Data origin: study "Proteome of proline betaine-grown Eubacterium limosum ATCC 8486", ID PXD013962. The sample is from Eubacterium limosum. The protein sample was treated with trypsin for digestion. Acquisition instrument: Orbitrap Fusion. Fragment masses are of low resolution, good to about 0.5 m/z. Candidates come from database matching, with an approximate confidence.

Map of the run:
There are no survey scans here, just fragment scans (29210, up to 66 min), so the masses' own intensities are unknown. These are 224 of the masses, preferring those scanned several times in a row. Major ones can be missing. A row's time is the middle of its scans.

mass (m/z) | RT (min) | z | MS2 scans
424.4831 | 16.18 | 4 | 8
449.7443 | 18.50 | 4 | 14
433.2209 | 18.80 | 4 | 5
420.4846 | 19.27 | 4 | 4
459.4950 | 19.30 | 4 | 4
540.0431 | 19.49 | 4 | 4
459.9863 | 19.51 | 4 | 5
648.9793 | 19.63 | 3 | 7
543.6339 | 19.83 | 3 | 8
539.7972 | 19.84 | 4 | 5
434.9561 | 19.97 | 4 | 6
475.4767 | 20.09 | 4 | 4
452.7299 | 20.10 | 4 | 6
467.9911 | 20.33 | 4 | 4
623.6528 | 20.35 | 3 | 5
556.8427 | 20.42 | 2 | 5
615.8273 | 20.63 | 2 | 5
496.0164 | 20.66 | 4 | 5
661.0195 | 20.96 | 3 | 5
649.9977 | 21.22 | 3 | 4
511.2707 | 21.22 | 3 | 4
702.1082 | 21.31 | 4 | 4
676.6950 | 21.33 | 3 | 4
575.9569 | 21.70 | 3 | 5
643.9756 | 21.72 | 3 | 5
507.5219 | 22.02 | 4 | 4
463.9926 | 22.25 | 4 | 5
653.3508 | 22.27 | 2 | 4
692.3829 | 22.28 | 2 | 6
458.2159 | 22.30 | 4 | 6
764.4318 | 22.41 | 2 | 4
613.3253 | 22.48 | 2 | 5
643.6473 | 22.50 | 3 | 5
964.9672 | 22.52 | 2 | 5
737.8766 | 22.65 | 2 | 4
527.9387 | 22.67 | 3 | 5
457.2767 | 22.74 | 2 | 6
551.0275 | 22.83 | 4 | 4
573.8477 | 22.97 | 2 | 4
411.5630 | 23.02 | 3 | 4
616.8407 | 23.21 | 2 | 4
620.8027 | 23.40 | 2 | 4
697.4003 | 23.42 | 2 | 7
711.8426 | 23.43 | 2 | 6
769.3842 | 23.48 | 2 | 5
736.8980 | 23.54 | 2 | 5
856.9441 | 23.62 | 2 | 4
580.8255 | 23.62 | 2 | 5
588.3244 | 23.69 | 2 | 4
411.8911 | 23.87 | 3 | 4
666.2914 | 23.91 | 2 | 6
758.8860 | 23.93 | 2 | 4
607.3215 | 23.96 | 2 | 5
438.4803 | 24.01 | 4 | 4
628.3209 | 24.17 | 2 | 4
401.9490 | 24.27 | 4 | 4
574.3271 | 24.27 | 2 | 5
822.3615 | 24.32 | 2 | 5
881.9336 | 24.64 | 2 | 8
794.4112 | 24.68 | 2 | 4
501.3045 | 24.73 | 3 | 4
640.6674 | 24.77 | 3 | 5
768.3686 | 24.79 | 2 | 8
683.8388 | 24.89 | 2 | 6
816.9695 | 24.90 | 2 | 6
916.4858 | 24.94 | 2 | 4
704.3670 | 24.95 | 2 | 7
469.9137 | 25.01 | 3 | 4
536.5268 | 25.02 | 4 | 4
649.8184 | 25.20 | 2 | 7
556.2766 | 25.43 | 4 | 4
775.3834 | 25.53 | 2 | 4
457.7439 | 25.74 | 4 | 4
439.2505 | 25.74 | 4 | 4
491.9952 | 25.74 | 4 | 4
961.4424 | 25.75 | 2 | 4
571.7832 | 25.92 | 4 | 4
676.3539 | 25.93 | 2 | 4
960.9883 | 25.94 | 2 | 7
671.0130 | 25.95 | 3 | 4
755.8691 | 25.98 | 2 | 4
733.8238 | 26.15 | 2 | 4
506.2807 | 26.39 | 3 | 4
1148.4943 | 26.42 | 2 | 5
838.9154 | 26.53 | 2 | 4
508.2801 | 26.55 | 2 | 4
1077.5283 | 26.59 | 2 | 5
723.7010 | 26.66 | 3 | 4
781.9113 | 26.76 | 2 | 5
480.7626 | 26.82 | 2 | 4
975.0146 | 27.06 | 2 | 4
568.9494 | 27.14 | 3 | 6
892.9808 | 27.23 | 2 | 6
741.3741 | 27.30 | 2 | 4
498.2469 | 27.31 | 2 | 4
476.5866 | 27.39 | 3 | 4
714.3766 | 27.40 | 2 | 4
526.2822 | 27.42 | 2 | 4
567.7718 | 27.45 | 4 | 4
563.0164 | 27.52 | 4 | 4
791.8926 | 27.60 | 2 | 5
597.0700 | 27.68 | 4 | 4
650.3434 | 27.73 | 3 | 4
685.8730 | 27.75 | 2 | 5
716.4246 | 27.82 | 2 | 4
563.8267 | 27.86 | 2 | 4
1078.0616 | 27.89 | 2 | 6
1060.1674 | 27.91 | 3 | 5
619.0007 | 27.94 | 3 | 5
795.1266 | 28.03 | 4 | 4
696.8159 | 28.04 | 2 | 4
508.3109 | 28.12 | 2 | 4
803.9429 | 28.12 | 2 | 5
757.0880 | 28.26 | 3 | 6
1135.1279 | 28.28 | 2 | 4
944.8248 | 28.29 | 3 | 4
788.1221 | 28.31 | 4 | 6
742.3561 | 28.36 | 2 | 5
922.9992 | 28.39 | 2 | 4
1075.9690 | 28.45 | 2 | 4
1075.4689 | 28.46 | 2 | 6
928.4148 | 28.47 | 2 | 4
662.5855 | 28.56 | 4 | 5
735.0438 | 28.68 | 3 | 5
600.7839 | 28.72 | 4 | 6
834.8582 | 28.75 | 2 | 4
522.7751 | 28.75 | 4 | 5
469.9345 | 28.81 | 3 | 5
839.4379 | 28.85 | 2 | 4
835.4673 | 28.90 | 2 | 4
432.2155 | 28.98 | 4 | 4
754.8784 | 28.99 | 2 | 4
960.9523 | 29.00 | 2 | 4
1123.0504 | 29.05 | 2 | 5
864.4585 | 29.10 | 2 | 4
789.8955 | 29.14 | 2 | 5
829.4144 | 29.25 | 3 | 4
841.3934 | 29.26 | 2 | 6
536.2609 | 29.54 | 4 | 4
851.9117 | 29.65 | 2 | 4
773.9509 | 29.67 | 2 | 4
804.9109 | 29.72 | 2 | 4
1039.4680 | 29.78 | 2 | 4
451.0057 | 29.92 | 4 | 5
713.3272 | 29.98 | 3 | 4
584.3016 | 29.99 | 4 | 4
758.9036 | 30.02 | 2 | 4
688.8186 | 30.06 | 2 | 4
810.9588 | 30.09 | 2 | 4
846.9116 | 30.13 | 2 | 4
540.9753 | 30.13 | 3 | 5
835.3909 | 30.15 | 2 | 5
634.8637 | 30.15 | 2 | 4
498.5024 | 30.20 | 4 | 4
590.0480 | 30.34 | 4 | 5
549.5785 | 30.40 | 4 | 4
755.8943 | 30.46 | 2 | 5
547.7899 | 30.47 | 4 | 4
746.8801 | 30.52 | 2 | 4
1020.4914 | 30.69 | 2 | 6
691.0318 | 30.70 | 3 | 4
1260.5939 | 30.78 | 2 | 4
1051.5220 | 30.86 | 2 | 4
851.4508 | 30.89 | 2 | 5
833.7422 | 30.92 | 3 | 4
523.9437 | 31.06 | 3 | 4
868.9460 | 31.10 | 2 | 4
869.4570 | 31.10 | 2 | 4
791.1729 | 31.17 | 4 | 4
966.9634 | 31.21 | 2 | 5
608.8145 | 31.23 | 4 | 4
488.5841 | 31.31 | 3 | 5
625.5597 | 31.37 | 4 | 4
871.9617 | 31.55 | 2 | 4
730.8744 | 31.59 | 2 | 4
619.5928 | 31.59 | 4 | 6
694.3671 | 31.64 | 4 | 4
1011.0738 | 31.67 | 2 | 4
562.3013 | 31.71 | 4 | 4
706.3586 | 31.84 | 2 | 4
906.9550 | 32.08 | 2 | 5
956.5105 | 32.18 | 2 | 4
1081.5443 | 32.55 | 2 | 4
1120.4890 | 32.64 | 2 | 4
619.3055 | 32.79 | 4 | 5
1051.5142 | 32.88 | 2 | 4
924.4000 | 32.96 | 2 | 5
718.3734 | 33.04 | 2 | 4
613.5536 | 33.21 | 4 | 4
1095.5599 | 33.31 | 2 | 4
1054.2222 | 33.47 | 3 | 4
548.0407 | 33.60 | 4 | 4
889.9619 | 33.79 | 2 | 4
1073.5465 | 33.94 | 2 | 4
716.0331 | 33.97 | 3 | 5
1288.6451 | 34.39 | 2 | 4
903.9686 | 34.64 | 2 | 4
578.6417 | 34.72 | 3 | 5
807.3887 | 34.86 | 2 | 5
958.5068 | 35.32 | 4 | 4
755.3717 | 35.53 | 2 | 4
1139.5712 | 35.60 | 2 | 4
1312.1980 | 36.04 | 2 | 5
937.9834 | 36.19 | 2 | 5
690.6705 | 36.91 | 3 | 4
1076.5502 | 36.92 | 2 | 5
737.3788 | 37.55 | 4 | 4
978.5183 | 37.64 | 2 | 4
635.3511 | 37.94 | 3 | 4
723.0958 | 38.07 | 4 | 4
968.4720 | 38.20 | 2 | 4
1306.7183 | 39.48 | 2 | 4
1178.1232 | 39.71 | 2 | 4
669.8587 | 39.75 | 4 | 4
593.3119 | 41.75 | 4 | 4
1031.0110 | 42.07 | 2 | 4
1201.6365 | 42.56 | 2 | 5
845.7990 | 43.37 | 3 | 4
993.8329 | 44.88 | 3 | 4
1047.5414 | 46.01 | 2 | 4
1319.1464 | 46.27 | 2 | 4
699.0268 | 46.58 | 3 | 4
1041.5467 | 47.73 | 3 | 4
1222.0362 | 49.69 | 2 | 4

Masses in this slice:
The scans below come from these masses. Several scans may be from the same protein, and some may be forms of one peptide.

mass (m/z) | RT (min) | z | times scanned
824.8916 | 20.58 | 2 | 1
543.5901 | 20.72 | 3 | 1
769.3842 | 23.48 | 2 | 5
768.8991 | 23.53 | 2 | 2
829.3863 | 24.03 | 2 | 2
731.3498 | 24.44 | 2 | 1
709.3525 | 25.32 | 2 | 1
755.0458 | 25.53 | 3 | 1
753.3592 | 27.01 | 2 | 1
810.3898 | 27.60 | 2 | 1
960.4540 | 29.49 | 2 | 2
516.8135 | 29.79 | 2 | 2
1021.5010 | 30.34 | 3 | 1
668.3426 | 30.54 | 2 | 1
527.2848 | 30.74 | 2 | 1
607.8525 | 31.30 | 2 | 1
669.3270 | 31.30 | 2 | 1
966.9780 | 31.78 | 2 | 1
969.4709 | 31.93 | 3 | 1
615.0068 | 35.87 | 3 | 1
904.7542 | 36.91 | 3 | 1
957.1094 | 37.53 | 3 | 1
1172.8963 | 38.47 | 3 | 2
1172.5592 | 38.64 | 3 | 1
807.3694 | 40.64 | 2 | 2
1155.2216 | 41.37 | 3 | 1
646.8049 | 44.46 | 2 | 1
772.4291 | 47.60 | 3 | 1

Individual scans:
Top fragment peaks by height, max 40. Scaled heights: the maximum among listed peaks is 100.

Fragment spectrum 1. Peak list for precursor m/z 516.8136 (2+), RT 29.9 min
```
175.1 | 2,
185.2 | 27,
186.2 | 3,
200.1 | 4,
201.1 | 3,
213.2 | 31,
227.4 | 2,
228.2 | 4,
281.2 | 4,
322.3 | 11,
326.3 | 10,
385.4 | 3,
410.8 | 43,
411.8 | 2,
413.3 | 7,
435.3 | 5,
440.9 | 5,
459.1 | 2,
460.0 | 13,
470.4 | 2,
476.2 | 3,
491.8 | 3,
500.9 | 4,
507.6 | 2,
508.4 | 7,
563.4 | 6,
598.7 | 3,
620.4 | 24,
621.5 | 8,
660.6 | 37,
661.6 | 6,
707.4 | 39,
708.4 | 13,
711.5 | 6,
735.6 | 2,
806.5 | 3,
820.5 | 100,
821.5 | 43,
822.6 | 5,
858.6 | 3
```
Assignments:
  175.1 y1
  322.3 y2
  435.3 y3
  563.4 y4
  620.4 y5
  707.4 y6
  820.5 y7
  410.8 y7++
  213.2 b2
  326.3 b3
  413.3 b4
  470.4 b5
  711.5 b7
  858.6 b8
  185.2 a2
  385.4 a4
  621.5 y5 iso1
  708.4 y6 iso1
  821.5 y7 iso1
Rank 1: LVISGQLFR
ID confidence: 0.99
Runners-up: nothing close

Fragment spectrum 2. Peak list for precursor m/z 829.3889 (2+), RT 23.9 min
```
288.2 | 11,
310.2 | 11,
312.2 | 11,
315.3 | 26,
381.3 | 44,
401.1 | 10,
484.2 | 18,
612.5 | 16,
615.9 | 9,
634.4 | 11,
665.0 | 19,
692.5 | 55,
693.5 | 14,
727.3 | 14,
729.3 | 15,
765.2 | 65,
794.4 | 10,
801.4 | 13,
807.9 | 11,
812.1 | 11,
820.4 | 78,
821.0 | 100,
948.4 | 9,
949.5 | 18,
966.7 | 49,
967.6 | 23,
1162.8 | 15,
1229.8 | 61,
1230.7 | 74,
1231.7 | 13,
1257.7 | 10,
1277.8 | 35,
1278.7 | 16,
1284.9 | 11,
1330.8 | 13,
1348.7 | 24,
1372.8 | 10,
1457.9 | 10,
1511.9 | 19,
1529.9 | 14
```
Assignments:
  310.2 y2
  381.3 y3
  692.5 y6
  1257.7 y11
  1372.8 y12
  765.2 y13++
  966.7 b8
  1162.8 b10
  1277.8 b11
  1348.7 b12
  1511.9 b13
  801.4 b7-H2O
  948.4 b8-H2O
  949.5 b8-NH3
  1330.8 b12-H2O
  820.4 prec-H2O++
  693.5 y6 iso1
  967.6 b8 iso1
  1278.7 b11 iso1
Rank 1: ERDETSTFPVDAYK
ID confidence: 0.99
Runners-up: nothing close

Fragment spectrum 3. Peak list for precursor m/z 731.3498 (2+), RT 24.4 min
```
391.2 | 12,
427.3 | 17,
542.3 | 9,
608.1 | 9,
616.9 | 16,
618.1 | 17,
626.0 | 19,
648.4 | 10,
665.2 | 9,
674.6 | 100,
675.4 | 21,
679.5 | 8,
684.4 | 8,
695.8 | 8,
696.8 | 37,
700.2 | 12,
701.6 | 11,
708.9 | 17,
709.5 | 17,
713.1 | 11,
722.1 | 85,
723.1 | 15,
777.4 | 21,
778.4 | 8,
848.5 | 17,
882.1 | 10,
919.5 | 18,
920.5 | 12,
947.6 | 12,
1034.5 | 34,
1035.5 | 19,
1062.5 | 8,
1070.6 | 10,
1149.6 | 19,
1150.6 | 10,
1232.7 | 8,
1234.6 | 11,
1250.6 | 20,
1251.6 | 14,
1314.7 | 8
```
Assignments: no ion series assigned
Rank 1: unidentified

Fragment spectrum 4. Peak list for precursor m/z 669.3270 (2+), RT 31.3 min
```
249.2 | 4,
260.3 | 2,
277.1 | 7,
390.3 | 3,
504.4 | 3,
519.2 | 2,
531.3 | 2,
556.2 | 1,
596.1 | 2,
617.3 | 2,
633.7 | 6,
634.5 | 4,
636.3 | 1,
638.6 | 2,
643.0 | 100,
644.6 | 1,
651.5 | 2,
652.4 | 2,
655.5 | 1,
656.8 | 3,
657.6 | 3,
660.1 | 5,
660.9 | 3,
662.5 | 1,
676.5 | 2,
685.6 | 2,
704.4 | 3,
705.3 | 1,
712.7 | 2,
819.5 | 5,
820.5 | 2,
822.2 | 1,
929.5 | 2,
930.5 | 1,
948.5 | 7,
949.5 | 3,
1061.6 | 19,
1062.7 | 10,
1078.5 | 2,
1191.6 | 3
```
Assignments:
  260.3 y2
  504.4 y4
  819.5 y7
  948.5 y8
  1061.6 y9
  277.1 b2
  390.3 b3
  519.2 b4
  1078.5 b9
  1191.6 b10
  249.2 a2
  820.5 y7 iso1
  949.5 y8 iso1
  1062.7 y9 iso1
Rank 1: FELEDSIEDIK
ID confidence: 0.99
Runners-up: nothing close

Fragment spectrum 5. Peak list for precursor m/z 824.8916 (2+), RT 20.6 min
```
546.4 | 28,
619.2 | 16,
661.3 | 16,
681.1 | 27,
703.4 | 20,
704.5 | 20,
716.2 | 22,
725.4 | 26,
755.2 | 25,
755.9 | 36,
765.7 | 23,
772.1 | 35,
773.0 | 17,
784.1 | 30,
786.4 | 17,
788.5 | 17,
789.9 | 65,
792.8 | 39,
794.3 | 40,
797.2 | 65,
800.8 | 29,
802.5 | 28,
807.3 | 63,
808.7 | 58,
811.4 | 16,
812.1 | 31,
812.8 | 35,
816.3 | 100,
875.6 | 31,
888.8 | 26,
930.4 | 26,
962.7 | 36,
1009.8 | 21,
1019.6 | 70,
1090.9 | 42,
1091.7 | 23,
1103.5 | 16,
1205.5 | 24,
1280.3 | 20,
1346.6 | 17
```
Assignments:
  546.4 y4
  788.5 y6
  875.6 y7
  962.7 y8
  1019.6 y9
  1090.9 y10
  1205.5 y11
  1103.5 b11
  1346.6 b13
  816.3 prec-H2O++
Rank 1: SLQDDAGSSLENEKR
ID confidence: 0.99
Runners-up: nothing close

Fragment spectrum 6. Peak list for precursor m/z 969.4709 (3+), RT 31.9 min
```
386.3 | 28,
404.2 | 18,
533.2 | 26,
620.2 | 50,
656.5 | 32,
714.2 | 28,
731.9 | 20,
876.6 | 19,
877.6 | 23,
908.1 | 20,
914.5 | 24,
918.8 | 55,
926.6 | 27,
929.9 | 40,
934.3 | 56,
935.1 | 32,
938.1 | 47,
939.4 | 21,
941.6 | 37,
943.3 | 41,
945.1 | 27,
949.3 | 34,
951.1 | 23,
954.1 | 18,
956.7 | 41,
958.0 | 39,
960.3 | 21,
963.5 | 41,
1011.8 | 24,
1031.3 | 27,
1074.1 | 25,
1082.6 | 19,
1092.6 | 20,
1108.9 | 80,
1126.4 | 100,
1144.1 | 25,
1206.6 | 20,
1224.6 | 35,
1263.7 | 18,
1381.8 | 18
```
Assignments:
  404.2 y3
  533.2 y4
  620.2 y5
  876.6 y8
  963.5 y9
  1206.6 y12
  1263.7 y13
  714.2 y14++
  908.1 y18++
  1082.6 y21++
  1126.4 y22++
  656.5 b7
  1092.6 b11
  1108.9 b23++
  1144.1 b24++
  386.3 y3-H2O
  731.9 b15-H2O++
Rank 1: IDGSVAISYSVSTSLYGGSVSNAASEEQK
ID confidence: 0.90
Runners-up: nothing close

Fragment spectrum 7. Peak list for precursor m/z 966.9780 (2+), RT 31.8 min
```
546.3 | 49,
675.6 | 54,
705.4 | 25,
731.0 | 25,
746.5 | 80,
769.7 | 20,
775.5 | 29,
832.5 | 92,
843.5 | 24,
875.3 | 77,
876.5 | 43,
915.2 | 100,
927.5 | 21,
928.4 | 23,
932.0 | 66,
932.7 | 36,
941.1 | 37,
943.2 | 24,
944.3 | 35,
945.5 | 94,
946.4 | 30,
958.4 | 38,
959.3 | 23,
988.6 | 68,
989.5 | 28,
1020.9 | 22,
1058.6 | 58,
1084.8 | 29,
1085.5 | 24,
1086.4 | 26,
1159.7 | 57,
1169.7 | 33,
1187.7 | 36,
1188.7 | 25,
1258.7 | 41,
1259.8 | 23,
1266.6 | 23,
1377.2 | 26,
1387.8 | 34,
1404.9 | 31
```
Assignments:
  546.3 y4
  746.5 y6
  875.3 y7
  988.6 y8
  1404.9 y12
  832.5 b8
  945.5 b9
  1058.6 b10
  1187.7 b11
  1258.7 b12
  1387.8 b13
  927.5 b9-H2O
  1169.7 b11-H2O
  958.4 prec-H2O++
  876.5 y7 iso1
  946.4 b9 iso1
  989.5 y8 iso1
  1188.7 b11 iso1
  1259.8 b12 iso1
Rank 1: SSQLLSDTLLEAEQNER
ID confidence: 0.99
Runners-up: nothing close

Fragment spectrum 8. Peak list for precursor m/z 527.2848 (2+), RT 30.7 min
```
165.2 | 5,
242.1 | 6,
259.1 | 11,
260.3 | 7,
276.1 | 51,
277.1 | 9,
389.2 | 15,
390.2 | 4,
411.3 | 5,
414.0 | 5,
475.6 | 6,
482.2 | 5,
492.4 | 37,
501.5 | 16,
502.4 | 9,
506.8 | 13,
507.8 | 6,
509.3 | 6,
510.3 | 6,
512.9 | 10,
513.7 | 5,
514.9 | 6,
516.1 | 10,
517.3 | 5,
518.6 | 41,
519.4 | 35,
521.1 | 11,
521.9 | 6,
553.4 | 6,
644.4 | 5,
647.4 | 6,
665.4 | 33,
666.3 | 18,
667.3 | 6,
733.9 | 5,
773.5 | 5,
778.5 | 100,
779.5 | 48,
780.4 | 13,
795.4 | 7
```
Assignments:
  665.4 y5
  778.5 y6
  259.1 b2-NH3 or y2-NH3
  276.1 y2 or b2
  389.2 y3 or b3
  518.6 prec-H2O++
  666.3 y5 iso1
  779.5 y6 iso1
Rank 1: FQIFEIEK
ID confidence: 0.95
Runners-up: nothing close

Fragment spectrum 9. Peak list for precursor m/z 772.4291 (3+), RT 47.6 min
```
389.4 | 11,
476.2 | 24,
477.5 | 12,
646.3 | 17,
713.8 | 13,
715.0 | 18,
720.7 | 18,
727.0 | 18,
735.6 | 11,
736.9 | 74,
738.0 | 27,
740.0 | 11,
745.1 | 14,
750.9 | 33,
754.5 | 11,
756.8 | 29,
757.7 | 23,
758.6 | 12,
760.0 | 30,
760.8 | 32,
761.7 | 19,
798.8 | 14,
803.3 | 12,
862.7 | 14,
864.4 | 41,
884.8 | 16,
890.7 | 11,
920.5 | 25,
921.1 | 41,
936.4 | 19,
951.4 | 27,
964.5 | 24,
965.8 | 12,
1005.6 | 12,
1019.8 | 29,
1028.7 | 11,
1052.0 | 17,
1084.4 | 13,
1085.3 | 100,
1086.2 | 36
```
Assignments:
  389.4 y3
  476.2 y4
  646.3 y6
  803.3 y14++
  936.4 b9
  864.4 b16++
  920.5 b17++
  1028.7 b19++
  1085.3 b20++
Rank 1: LGSLEPLLLTEEFVQGLSEIK
ID confidence: 0.90
Runners-up: nothing close

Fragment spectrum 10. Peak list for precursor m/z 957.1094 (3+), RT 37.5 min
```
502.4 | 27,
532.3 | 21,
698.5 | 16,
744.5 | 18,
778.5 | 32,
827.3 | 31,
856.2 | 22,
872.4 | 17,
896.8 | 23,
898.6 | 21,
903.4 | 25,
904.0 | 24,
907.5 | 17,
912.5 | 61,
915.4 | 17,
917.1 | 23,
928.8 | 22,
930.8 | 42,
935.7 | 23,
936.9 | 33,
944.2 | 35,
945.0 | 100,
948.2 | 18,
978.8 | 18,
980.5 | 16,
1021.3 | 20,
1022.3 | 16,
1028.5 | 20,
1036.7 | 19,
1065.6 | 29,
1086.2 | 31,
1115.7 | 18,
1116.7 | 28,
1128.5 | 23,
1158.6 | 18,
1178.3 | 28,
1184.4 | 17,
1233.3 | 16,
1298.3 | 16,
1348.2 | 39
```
Assignments:
  502.4 y4
  778.5 y6
  907.5 y7
  1065.6 y9
  856.2 y15++
  1086.2 y19++
  1178.3 y21++
  698.5 b7
  898.6 b9
  1158.6 b11
  1184.4 b22++
  1298.3 b24++
  912.5 y16-H2O++
  936.9 b18-H2O++
Rank 1: EAELAALEAEMEQDDTGSAEYIEVVR picked at isotope +1
ID confidence: 0.90
Runners-up: nothing close

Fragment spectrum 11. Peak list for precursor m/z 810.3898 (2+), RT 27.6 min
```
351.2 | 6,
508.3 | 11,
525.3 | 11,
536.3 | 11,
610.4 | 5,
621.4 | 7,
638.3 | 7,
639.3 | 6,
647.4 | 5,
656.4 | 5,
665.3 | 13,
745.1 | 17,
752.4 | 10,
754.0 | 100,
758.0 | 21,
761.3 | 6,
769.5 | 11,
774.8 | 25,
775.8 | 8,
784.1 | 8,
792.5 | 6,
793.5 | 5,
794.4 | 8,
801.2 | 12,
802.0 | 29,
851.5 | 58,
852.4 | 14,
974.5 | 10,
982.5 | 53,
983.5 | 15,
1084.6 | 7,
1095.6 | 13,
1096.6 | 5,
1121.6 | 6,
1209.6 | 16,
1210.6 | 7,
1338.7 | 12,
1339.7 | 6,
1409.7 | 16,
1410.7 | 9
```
Assignments:
  351.2 y3
  536.3 y5
  665.3 y6
  794.4 y7
  851.5 y8
  982.5 y9
  1095.6 y10
  1209.6 y11
  1338.7 y12
  1409.7 y13
  754.0 y14++
  525.3 b5
  638.3 b6
  769.5 b7
  1084.6 b10
  647.4 y6-H2O
  745.1 y14-H2O++
  508.3 b5-NH3
  621.4 b6-NH3
  752.4 b7-NH3
  610.4 a6
  852.4 y8 iso1
  983.5 y9 iso1
  1096.6 y10 iso1
  1210.6 y11 iso1
  1339.7 y12 iso1
  1410.7 y13 iso1
Rank 1: IPAENLMGEEGQGFK
ID confidence: 0.99
Runners-up: nothing close

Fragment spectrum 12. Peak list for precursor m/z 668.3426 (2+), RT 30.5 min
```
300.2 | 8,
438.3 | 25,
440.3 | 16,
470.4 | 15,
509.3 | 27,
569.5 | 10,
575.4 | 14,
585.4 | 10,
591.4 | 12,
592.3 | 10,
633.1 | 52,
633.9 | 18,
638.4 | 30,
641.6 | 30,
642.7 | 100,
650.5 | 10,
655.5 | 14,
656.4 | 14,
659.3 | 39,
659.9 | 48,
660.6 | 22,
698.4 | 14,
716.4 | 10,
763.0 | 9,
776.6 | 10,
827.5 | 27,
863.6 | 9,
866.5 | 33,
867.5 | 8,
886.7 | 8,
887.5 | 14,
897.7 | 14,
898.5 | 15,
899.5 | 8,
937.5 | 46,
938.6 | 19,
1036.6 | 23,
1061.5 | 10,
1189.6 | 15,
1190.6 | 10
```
Assignments:
  438.3 y3
  509.3 y4
  638.4 y5
  866.5 y7
  937.5 y8
  1036.6 y9
  575.4 y10++
  633.1 y11++
  300.2 b3
  470.4 b5
  585.4 b6
  698.4 b7
  827.5 b8
  898.5 b9
  1061.5 b10
  1189.6 b11
  659.3 prec-H2O++
  867.5 y7 iso1
  899.5 b9 iso1
  938.6 y8 iso1
  1190.6 b11 iso1
Rank 1: ADIVADIEAYQK
ID confidence: 0.99
Runners-up: nothing close

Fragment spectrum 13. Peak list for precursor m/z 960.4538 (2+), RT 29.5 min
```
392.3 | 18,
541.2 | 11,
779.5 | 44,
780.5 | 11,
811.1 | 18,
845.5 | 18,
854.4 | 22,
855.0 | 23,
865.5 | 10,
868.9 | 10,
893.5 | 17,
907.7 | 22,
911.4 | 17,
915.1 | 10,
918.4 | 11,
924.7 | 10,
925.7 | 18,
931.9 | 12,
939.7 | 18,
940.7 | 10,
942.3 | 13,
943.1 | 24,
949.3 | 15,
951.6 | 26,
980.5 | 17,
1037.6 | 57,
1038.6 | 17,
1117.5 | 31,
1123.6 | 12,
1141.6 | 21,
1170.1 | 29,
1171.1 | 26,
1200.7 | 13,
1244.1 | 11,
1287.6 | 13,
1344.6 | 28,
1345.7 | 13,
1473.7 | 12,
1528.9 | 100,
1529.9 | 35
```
Assignments:
  779.5 y7
  893.5 y8
  980.5 y9
  1037.6 y10
  1200.7 y11
  1287.6 y12
  1344.6 y13
  1473.7 y14
  811.1 y15++
  854.4 y16++
  1141.6 b11
  845.5 y16-H2O++
  865.5 b8-H2O
  1123.6 b11-H2O
  951.6 prec-H2O++
  780.5 y7 iso1
  1038.6 y10 iso1
  1345.7 y13 iso1
Rank 1: VLSFEGSYGSNPDSGYLK
ID confidence: 0.99
Runners-up: nothing close

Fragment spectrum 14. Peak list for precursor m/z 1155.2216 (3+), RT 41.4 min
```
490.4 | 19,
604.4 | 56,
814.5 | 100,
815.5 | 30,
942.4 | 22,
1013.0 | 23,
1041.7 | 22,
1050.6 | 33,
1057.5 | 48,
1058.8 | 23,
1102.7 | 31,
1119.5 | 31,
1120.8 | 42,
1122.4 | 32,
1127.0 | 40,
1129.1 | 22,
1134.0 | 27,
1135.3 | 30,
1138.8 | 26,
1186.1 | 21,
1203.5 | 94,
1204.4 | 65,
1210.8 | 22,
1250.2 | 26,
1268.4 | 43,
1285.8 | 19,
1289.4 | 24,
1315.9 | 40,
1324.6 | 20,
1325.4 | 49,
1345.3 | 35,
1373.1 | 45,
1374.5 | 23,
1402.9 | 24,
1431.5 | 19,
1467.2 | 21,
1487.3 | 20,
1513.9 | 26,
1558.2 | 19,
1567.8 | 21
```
Assignments: no ion series assigned
Rank 1: no reliable match

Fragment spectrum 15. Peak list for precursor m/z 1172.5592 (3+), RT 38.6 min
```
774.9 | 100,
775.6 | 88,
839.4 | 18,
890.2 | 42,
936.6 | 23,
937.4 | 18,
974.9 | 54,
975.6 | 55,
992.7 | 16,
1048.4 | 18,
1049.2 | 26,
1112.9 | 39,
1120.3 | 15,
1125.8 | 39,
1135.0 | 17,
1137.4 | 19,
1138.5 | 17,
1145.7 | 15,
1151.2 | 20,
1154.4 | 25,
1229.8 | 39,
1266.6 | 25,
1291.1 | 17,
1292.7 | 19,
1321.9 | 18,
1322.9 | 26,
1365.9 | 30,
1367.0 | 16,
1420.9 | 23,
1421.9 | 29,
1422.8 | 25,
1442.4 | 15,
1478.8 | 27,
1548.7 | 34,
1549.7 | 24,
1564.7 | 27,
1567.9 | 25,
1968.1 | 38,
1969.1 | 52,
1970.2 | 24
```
Assignments:
  936.6 y9
  1266.6 y13
  1548.7 y16
  774.9 y16++
  839.4 y17++
  890.2 y18++
  974.9 y20++
  1048.4 y21++
  1112.9 y23++
  1229.8 y25++
  1365.9 y28++
  1145.7 b11
  1292.7 b12
  1420.9 b14
  1567.9 b15
  1968.1 b19
  1125.8 b22++
  1154.4 b23++
  1291.1 b26++
  1321.9 y27++ or a13
  1549.7 y16 iso1
  1969.1 b19 iso1
Rank 1: EFLPSVLSGQSFGAFGLTEPNAGSDAGGC(cam)ITTATR
ID confidence: 0.90
Runners-up: nothing close

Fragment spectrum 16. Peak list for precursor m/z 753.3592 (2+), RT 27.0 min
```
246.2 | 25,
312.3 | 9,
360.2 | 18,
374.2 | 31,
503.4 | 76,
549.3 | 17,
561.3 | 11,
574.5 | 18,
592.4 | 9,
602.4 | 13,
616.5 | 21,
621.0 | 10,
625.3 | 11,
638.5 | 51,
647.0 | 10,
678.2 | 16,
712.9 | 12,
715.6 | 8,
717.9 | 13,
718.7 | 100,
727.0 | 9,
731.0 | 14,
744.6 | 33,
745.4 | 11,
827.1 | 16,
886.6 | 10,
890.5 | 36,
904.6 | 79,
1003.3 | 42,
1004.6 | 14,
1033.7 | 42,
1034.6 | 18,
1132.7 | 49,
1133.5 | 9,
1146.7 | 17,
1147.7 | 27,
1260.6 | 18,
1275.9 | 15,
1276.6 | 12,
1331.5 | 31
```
Assignments:
  246.2 y2
  374.2 y3
  503.4 y4
  616.5 y5
  904.6 y7
  1033.7 y8
  1146.7 y9
  1275.9 y10
  638.5 y10++
  360.2 b3
  602.4 b5
  890.5 b7
  1003.3 b8
  1132.7 b9
  1260.6 b10
  1331.5 b11
  886.6 y7-H2O
  1034.6 y8 iso1
  1133.5 b9 iso1
Rank 1: MVELEC(cam)QIEQAR
ID confidence: 0.99
Runners-up: nothing close

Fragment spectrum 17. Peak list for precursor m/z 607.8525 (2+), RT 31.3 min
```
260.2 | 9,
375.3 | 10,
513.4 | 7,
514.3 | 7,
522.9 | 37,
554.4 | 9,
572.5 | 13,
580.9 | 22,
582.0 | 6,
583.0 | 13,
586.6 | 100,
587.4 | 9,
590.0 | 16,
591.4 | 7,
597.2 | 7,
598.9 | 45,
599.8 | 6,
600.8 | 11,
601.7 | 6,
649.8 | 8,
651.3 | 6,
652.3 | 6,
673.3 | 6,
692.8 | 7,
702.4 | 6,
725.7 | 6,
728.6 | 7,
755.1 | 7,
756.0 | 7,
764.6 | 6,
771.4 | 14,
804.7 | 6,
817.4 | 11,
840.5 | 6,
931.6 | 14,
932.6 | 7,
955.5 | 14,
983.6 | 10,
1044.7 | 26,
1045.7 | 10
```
Assignments:
  260.2 y2
  375.3 y3
  702.4 y6
  931.6 y8
  1044.7 y9
  522.9 y9++
  572.5 y10++
  513.4 b5
  840.5 b8
  955.5 b9
  598.9 prec-H2O++
  932.6 y8 iso1
  1045.7 y9 iso1
Rank 1: AVLNDTLLDLK
ID confidence: 0.99
Runners-up: nothing close

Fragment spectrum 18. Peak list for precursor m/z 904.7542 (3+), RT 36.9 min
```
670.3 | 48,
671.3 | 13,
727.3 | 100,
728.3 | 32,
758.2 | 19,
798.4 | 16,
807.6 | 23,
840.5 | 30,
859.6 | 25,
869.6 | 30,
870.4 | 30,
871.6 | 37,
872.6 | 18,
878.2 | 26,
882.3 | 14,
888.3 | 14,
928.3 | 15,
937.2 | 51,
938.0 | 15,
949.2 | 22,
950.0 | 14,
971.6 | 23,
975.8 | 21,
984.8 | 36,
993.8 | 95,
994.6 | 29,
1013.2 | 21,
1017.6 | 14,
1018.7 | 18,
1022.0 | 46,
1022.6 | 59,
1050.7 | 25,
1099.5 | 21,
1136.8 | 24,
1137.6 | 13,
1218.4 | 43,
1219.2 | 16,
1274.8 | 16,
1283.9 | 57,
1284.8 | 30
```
Assignments:
  670.3 y6
  727.3 y7
  840.5 y8
  971.6 y9
  1099.5 y10
  984.8 y18++
  758.2 b14++
  807.6 b15++
  871.6 b16++
  937.2 b17++
  993.8 b18++
  1022.0 b19++
  1050.7 b20++
  1136.8 b22++
  1218.4 b23++
  1283.9 b24++
  798.4 b15-H2O++
  1013.2 b19-H2O++
  1274.8 b24-H2O++
  671.3 y6 iso1
  728.3 y7 iso1
Rank 1: LLC(cam)TDAAMHVTTEAVQMLGGN(deam)GYMK
ID confidence: 0.90
Runners-up: nothing close

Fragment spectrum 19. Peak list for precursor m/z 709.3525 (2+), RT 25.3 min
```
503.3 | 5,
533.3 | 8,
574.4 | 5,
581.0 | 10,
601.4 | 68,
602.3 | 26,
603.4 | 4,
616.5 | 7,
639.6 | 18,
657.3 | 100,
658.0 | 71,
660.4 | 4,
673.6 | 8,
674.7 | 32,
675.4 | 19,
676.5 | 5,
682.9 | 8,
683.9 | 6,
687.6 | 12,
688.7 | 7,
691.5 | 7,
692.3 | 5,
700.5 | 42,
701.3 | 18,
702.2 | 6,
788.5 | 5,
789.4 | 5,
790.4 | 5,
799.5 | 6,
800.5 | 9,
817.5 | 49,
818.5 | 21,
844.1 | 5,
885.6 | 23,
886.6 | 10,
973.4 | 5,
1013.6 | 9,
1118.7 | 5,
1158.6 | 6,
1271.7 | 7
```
Assignments:
  601.4 y5
  885.6 y8
  1013.6 y9
  581.0 y10++
  616.5 y11++
  533.3 b5
  817.5 b8
  1158.6 b11
  1271.7 b12
  799.5 b8-H2O
  800.5 b8-NH3
  602.3 y5 iso1
  818.5 b8 iso1
  886.6 y8 iso1
Rank 1: ADAFQGQVPEDIK
ID confidence: 0.99
Runners-up: nothing close

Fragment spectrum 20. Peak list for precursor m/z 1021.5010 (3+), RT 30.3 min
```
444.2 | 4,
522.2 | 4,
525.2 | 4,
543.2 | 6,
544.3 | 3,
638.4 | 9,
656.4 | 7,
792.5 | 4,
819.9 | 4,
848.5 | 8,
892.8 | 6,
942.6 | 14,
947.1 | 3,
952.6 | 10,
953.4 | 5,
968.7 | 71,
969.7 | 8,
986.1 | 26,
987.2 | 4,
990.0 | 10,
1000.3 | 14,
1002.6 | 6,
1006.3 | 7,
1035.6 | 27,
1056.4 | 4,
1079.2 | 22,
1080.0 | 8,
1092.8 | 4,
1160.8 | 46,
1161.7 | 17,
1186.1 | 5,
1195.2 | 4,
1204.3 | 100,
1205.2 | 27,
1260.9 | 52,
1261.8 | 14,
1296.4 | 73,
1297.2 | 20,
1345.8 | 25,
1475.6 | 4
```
Relative to scan 6, the neutral mass is about 156.09 Da heavier. Shared peaks include scan 6's b7 and b11. Moved by the same mass, divided by the ion's charge: that scan's y18++ to 986.1 (y19++ here), y21++ to 1160.8 (y22++ here), y22++ to 1204.3 (y23++ here).
Assignments:
  848.5 y16++
  942.6 y18++
  986.1 y19++
  1035.6 y20++
  1079.2 y21++
  1160.8 y22++
  1204.3 y23++
  1260.9 y24++
  1296.4 y25++
  1345.8 y26++
  1475.6 y29++
  656.4 b7
  1092.8 b11
  1195.2 y23-H2O++
  525.2 b6-H2O
  638.4 b7-H2O
  444.2 a5
Rank 1: IDGSVAISYSVSTSLYGGSVSNAASEEQKR
ID confidence: 0.90
Runners-up: nothing close

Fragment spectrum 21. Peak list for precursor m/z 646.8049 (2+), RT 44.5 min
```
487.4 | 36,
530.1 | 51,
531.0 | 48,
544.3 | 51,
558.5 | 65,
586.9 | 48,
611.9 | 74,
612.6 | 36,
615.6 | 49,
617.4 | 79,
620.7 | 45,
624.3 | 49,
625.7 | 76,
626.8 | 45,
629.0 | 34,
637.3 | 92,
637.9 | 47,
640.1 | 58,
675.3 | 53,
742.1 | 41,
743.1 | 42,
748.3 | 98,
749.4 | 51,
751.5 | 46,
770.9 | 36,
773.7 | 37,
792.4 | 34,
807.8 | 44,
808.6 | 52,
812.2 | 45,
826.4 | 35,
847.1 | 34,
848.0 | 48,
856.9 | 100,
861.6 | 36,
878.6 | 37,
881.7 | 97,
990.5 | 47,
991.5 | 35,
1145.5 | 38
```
Assignments: no ion series assigned
Rank 1: not identified

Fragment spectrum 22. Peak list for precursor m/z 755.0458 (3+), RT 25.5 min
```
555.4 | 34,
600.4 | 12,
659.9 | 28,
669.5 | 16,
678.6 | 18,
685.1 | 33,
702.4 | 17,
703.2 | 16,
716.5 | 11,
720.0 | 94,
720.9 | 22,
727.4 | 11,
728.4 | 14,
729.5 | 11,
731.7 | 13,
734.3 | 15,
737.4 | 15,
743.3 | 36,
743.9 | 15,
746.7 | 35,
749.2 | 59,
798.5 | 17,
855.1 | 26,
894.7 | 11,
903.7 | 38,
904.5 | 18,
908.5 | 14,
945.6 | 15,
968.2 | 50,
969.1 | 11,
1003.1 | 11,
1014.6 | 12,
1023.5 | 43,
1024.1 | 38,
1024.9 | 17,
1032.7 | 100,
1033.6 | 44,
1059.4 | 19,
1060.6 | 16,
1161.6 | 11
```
Assignments:
  555.4 y5
  945.6 y8
  1161.6 y10
  678.6 y12++
  743.3 y13++
  968.2 y17++
  1032.7 y18++
  731.7 y19+++
  908.5 b8
  659.9 b12++
  798.5 b14++
  855.1 b15++
  1059.4 b19++
  903.7 y16++ or b16++
  749.2 prec-H2O+++
Rank 1: AKEEGTYEGHTDNYIPVVLK
ID confidence: 0.99
Runners-up: nothing close

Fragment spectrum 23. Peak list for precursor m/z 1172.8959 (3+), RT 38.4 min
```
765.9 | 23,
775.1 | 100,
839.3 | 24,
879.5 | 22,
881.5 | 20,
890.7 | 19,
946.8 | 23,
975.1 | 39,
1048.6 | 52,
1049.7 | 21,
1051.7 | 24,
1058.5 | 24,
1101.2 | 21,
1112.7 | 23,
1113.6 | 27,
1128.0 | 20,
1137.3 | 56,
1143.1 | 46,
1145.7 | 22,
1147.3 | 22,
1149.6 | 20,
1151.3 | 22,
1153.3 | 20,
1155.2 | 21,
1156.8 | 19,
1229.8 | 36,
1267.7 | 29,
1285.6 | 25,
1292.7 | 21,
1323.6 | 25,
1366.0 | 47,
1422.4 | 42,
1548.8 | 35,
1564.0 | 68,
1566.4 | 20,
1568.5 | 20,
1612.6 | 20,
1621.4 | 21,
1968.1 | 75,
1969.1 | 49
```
Assignments:
  879.5 y8
  1548.8 y16
  775.1 y16++
  839.3 y17++
  946.8 y19++
  975.1 y20++
  1048.6 y21++
  1112.7 y23++
  1229.8 y25++
  1366.0 y28++
  1422.4 y29++
  1564.0 y32++
  1058.5 b10
  1145.7 b11
  1292.7 b12
  1968.1 b19
  1969.1 b19 iso1
Rank 1: EFLPSVLSGQSFGAFGLTEPNAGSDAGGC(cam)ITTATR picked at isotope +1
ID confidence: 0.90
Runners-up: nothing close

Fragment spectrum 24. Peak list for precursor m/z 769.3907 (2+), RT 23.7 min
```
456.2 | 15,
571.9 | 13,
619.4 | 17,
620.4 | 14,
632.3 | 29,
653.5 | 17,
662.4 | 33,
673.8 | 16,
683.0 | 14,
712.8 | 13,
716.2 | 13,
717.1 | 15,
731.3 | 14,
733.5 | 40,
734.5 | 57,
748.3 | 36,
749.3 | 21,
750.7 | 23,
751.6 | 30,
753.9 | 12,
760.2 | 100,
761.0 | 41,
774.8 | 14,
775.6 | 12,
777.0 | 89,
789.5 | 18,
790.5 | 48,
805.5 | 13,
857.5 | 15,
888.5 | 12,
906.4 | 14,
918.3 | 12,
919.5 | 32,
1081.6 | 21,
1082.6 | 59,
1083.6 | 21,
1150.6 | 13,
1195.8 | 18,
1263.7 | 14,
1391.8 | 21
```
Assignments:
  632.3 y5
  733.5 y6
  790.5 y7
  919.5 y8
  1082.6 y9
  1195.8 y10
  662.4 y11++
  456.2 b4
  619.4 b5
  748.3 b6
  805.5 b7
  906.4 b8
  1150.6 b10
  1263.7 b11
  1391.8 b12
  653.5 y11-H2O++
  731.3 b6-NH3
  888.5 b8-H2O
  760.2 prec-H2O++
  749.3 b6 iso1
  1083.6 y9 iso1
Rank 1: ITQIYEGTN(deam)EIQK
ID confidence: 0.90
Runners-up: nothing close

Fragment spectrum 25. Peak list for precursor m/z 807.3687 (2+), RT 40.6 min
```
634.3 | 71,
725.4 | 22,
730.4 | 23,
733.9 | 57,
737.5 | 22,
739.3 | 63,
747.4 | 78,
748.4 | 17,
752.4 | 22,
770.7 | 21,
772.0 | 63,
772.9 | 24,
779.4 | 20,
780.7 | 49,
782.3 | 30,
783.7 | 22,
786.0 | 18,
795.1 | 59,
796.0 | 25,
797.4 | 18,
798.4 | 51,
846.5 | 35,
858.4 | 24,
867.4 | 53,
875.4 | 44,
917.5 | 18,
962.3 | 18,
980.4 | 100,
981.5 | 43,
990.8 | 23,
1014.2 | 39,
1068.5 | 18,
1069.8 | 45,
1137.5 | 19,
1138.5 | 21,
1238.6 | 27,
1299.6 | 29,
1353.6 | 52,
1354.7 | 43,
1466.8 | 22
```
Assignments:
  739.3 y6
  867.4 y7
  980.4 y8
  1299.6 y11
  634.3 b6
  747.4 b7
  875.4 b8
  1137.5 b10
  1238.6 b11
  1353.6 b12
  1466.8 b13
  730.4 b7-NH3
  858.4 b8-NH3
  798.4 prec-H2O++
  748.4 b7 iso1
  981.5 y8 iso1
  1354.7 b12 iso1
Rank 1: NLSDGFIQDFTDLE
ID confidence: 0.99
Runners-up: nothing close

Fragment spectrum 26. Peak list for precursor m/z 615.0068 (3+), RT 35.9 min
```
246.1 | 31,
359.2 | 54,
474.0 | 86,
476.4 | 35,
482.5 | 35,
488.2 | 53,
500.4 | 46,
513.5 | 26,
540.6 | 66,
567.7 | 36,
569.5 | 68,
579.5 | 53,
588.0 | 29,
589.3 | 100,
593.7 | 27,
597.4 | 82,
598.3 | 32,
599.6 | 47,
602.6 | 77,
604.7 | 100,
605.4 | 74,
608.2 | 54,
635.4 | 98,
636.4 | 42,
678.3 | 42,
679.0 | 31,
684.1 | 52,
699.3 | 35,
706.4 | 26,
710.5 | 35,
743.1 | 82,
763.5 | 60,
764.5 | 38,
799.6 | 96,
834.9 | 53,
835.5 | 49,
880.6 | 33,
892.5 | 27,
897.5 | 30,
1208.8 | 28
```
Assignments:
  246.1 y2
  359.2 y3
  488.2 y4
  635.4 y5
  706.4 y6
  763.5 y7
  892.5 y8
  482.5 y9++
  567.7 y11++
  597.4 b7
  710.5 b8
  880.6 b10
  476.4 b11++
  569.5 b13++
  1208.8 b14
  678.3 b15++
  743.1 b16++
  799.6 b17++
  834.9 b18++
  598.3 b7 iso1
  636.4 y5 iso1
  764.5 y7 iso1
Rank 1: IGVAAQGLGLAEGAFEIAR
ID confidence: 0.99
Runners-up: nothing close

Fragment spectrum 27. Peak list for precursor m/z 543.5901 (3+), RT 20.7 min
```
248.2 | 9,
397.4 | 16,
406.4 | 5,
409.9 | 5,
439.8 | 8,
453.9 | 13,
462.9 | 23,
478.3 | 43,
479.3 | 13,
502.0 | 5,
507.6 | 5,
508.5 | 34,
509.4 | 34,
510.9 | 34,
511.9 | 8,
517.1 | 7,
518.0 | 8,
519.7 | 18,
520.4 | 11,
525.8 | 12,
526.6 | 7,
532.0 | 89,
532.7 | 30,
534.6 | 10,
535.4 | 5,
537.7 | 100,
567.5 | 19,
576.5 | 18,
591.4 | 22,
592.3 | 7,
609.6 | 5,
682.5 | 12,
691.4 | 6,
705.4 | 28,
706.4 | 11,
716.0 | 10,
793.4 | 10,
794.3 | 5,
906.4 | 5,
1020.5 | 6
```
Assignments:
  248.2 y2
  478.3 y4
  591.4 y5
  705.4 y6
  409.9 y7++
  532.0 y9++
  406.4 b6++
  462.9 b7++
  519.7 b8++
  576.5 b9++
  691.4 b11++
  793.4 b6-H2O
  397.4 b6-H2O++
  906.4 b7-H2O
  453.9 b7-H2O++
  1020.5 b8-H2O
  510.9 b8-H2O++
  567.5 b9-H2O++
  537.7 prec-H2O+++
  479.3 y4 iso1
  592.3 y5 iso1
  706.4 y6 iso1
  794.3 b6-H2O iso1
Rank 1: EHHYEDLNITETK
ID confidence: 0.99
Runners-up: nothing close

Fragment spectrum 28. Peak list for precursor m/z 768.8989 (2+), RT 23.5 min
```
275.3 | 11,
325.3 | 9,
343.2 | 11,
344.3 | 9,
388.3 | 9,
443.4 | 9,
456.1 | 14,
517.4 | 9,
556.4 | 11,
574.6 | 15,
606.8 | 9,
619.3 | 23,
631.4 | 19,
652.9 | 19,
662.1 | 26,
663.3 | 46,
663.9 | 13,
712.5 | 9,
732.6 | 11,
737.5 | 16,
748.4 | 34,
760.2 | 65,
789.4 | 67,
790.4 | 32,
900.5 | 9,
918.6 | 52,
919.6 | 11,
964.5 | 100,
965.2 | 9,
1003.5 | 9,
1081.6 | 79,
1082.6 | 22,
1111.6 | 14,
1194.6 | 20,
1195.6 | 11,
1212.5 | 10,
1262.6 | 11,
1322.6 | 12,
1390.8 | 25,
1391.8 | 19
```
Against scan 24, this peptide measures about 0.98 Da lighter. The peaks in common include that scan's b5, b6 and y11++.
Assignments:
  275.3 y2
  388.3 y3
  517.4 y4
  631.4 y5
  789.4 y7
  918.6 y8
  1081.6 y9
  1194.6 y10
  1322.6 y11
  662.1 y11++
  712.5 y12++
  343.2 b3
  619.3 b5
  748.4 b6
  1262.6 b11
  1390.8 b12
  900.5 y8-H2O
  652.9 y11-H2O++
  325.3 b3-H2O
  1003.5 b9-NH3
  760.2 prec-H2O++
  790.4 y7 iso1
  919.6 y8 iso1
  1082.6 y9 iso1
  1195.6 y10 iso1
  1391.8 b12 iso1
Rank 1: ITQIYEGTNEIQK
ID confidence: 0.99
Runners-up: nothing close

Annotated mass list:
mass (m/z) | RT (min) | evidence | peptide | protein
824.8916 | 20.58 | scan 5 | SLQDDAGSSLENEKR | smc
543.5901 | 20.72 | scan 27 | EHHYEDLNITETK | mtaB
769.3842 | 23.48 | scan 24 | ITQIYEGTN(deam)EIQK | Acyl-CoA dehydrogenase (A0AAC9W273)
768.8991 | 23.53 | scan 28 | ITQIYEGTNEIQK | Acyl-CoA dehydrogenase (A0AAC9W273)
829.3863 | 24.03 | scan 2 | ERDETSTFPVDAYK | Acyl-CoA dehydrogenase (A0AAC9W273)
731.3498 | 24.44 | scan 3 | unlabelled | -
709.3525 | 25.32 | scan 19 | ADAFQGQVPEDIK | mtaB
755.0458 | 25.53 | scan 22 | AKEEGTYEGHTDNYIPVVLK | mtaB
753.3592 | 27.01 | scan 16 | MVELEC(cam)QIEQAR | Acyl-CoA dehydrogenase (A0AAC9W273)
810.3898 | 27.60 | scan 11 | IPAENLMGEEGQGFK | Acyl-CoA dehydrogenase (A0AAC9W273)
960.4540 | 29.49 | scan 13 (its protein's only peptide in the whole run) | VLSFEGSYGSNPDSGYLK | Lipoprotein (A0ABT5UJD4) (rests on one peptide)
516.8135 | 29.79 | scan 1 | LVISGQLFR | Acyl-CoA dehydrogenase (A0AAC9W273)
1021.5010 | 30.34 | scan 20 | IDGSVAISYSVSTSLYGGSVSNAASEEQKR | Acyl-CoA dehydrogenase (A0AAC9W273)
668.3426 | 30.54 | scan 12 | ADIVADIEAYQK | mtaB
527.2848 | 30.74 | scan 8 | FQIFEIEK | smc
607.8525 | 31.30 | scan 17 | AVLNDTLLDLK | smc
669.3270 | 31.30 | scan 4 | FELEDSIEDIK | Uncharacterized protein (A0AAC9QT39)
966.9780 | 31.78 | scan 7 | SSQLLSDTLLEAEQNER | smc
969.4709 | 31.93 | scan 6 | IDGSVAISYSVSTSLYGGSVSNAASEEQK | Acyl-CoA dehydrogenase (A0AAC9W273)
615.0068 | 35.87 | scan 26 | IGVAAQGLGLAEGAFEIAR | Acyl-CoA dehydrogenase (A0AAC9W273)
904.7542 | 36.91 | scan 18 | LLC(cam)TDAAMHVTTEAVQMLGGN(deam)GYMK | Acyl-CoA dehydrogenase (A0AAC9W273)
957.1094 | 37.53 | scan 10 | EAELAALEAEMEQDDTGSAEYIEVVR picked at isotope +1 | smc
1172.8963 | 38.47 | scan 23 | EFLPSVLSGQSFGAFGLTEPNAGSDAGGC(cam)ITTATR picked at isotope +1 | Acyl-CoA dehydrogenase (A0AAC9W273)
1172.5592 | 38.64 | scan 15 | EFLPSVLSGQSFGAFGLTEPNAGSDAGGC(cam)ITTATR | Acyl-CoA dehydrogenase (A0AAC9W273)
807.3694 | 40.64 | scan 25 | NLSDGFIQDFTDLE | Uncharacterized protein (A0AAC9QT39)
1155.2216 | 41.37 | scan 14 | unlabelled | -
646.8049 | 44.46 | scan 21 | unlabelled | -
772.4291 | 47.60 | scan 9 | LGSLEPLLLTEEFVQGLSEIK | mtaB

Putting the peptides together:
- Scans 1, 2, 6, 11, 15, 16, 18, 20, 23, 24, 26 and 28: 10 peptides of Acyl-CoA dehydrogenase (B2M23_07600, A0AAC9W273). These scans cover residues 30-43, 79-143, 219-233, 244-262, 285-296, 321-345 and 358-379 of its 379 residues.
- Scans 4 and 25: 2 peptides of Uncharacterized protein (B2M23_06260, A0AAC9QT39). These scans cover residues 64-74 and 203-216 of its 216 residues.
- Scans 5, 7, 8, 10 and 17: 5 peptides of Chromosome partition protein Smc (smc, A0AAC9W3G9). These scans cover residues 253-260, 396-406, 433-449, 758-772 and 781-806 of its 1192 residues.
- Scans 9, 12, 19, 22 and 27: 5 peptides of tRNA (N(6)-L-threonylcarbamoyladenosine(37)-C(2))-methylthiotransferase MtaB (mtaB, A0ABT5USD7). These scans cover residues 105-116, 130-142, 232-252, 342-354 and 388-407 of its 435 residues.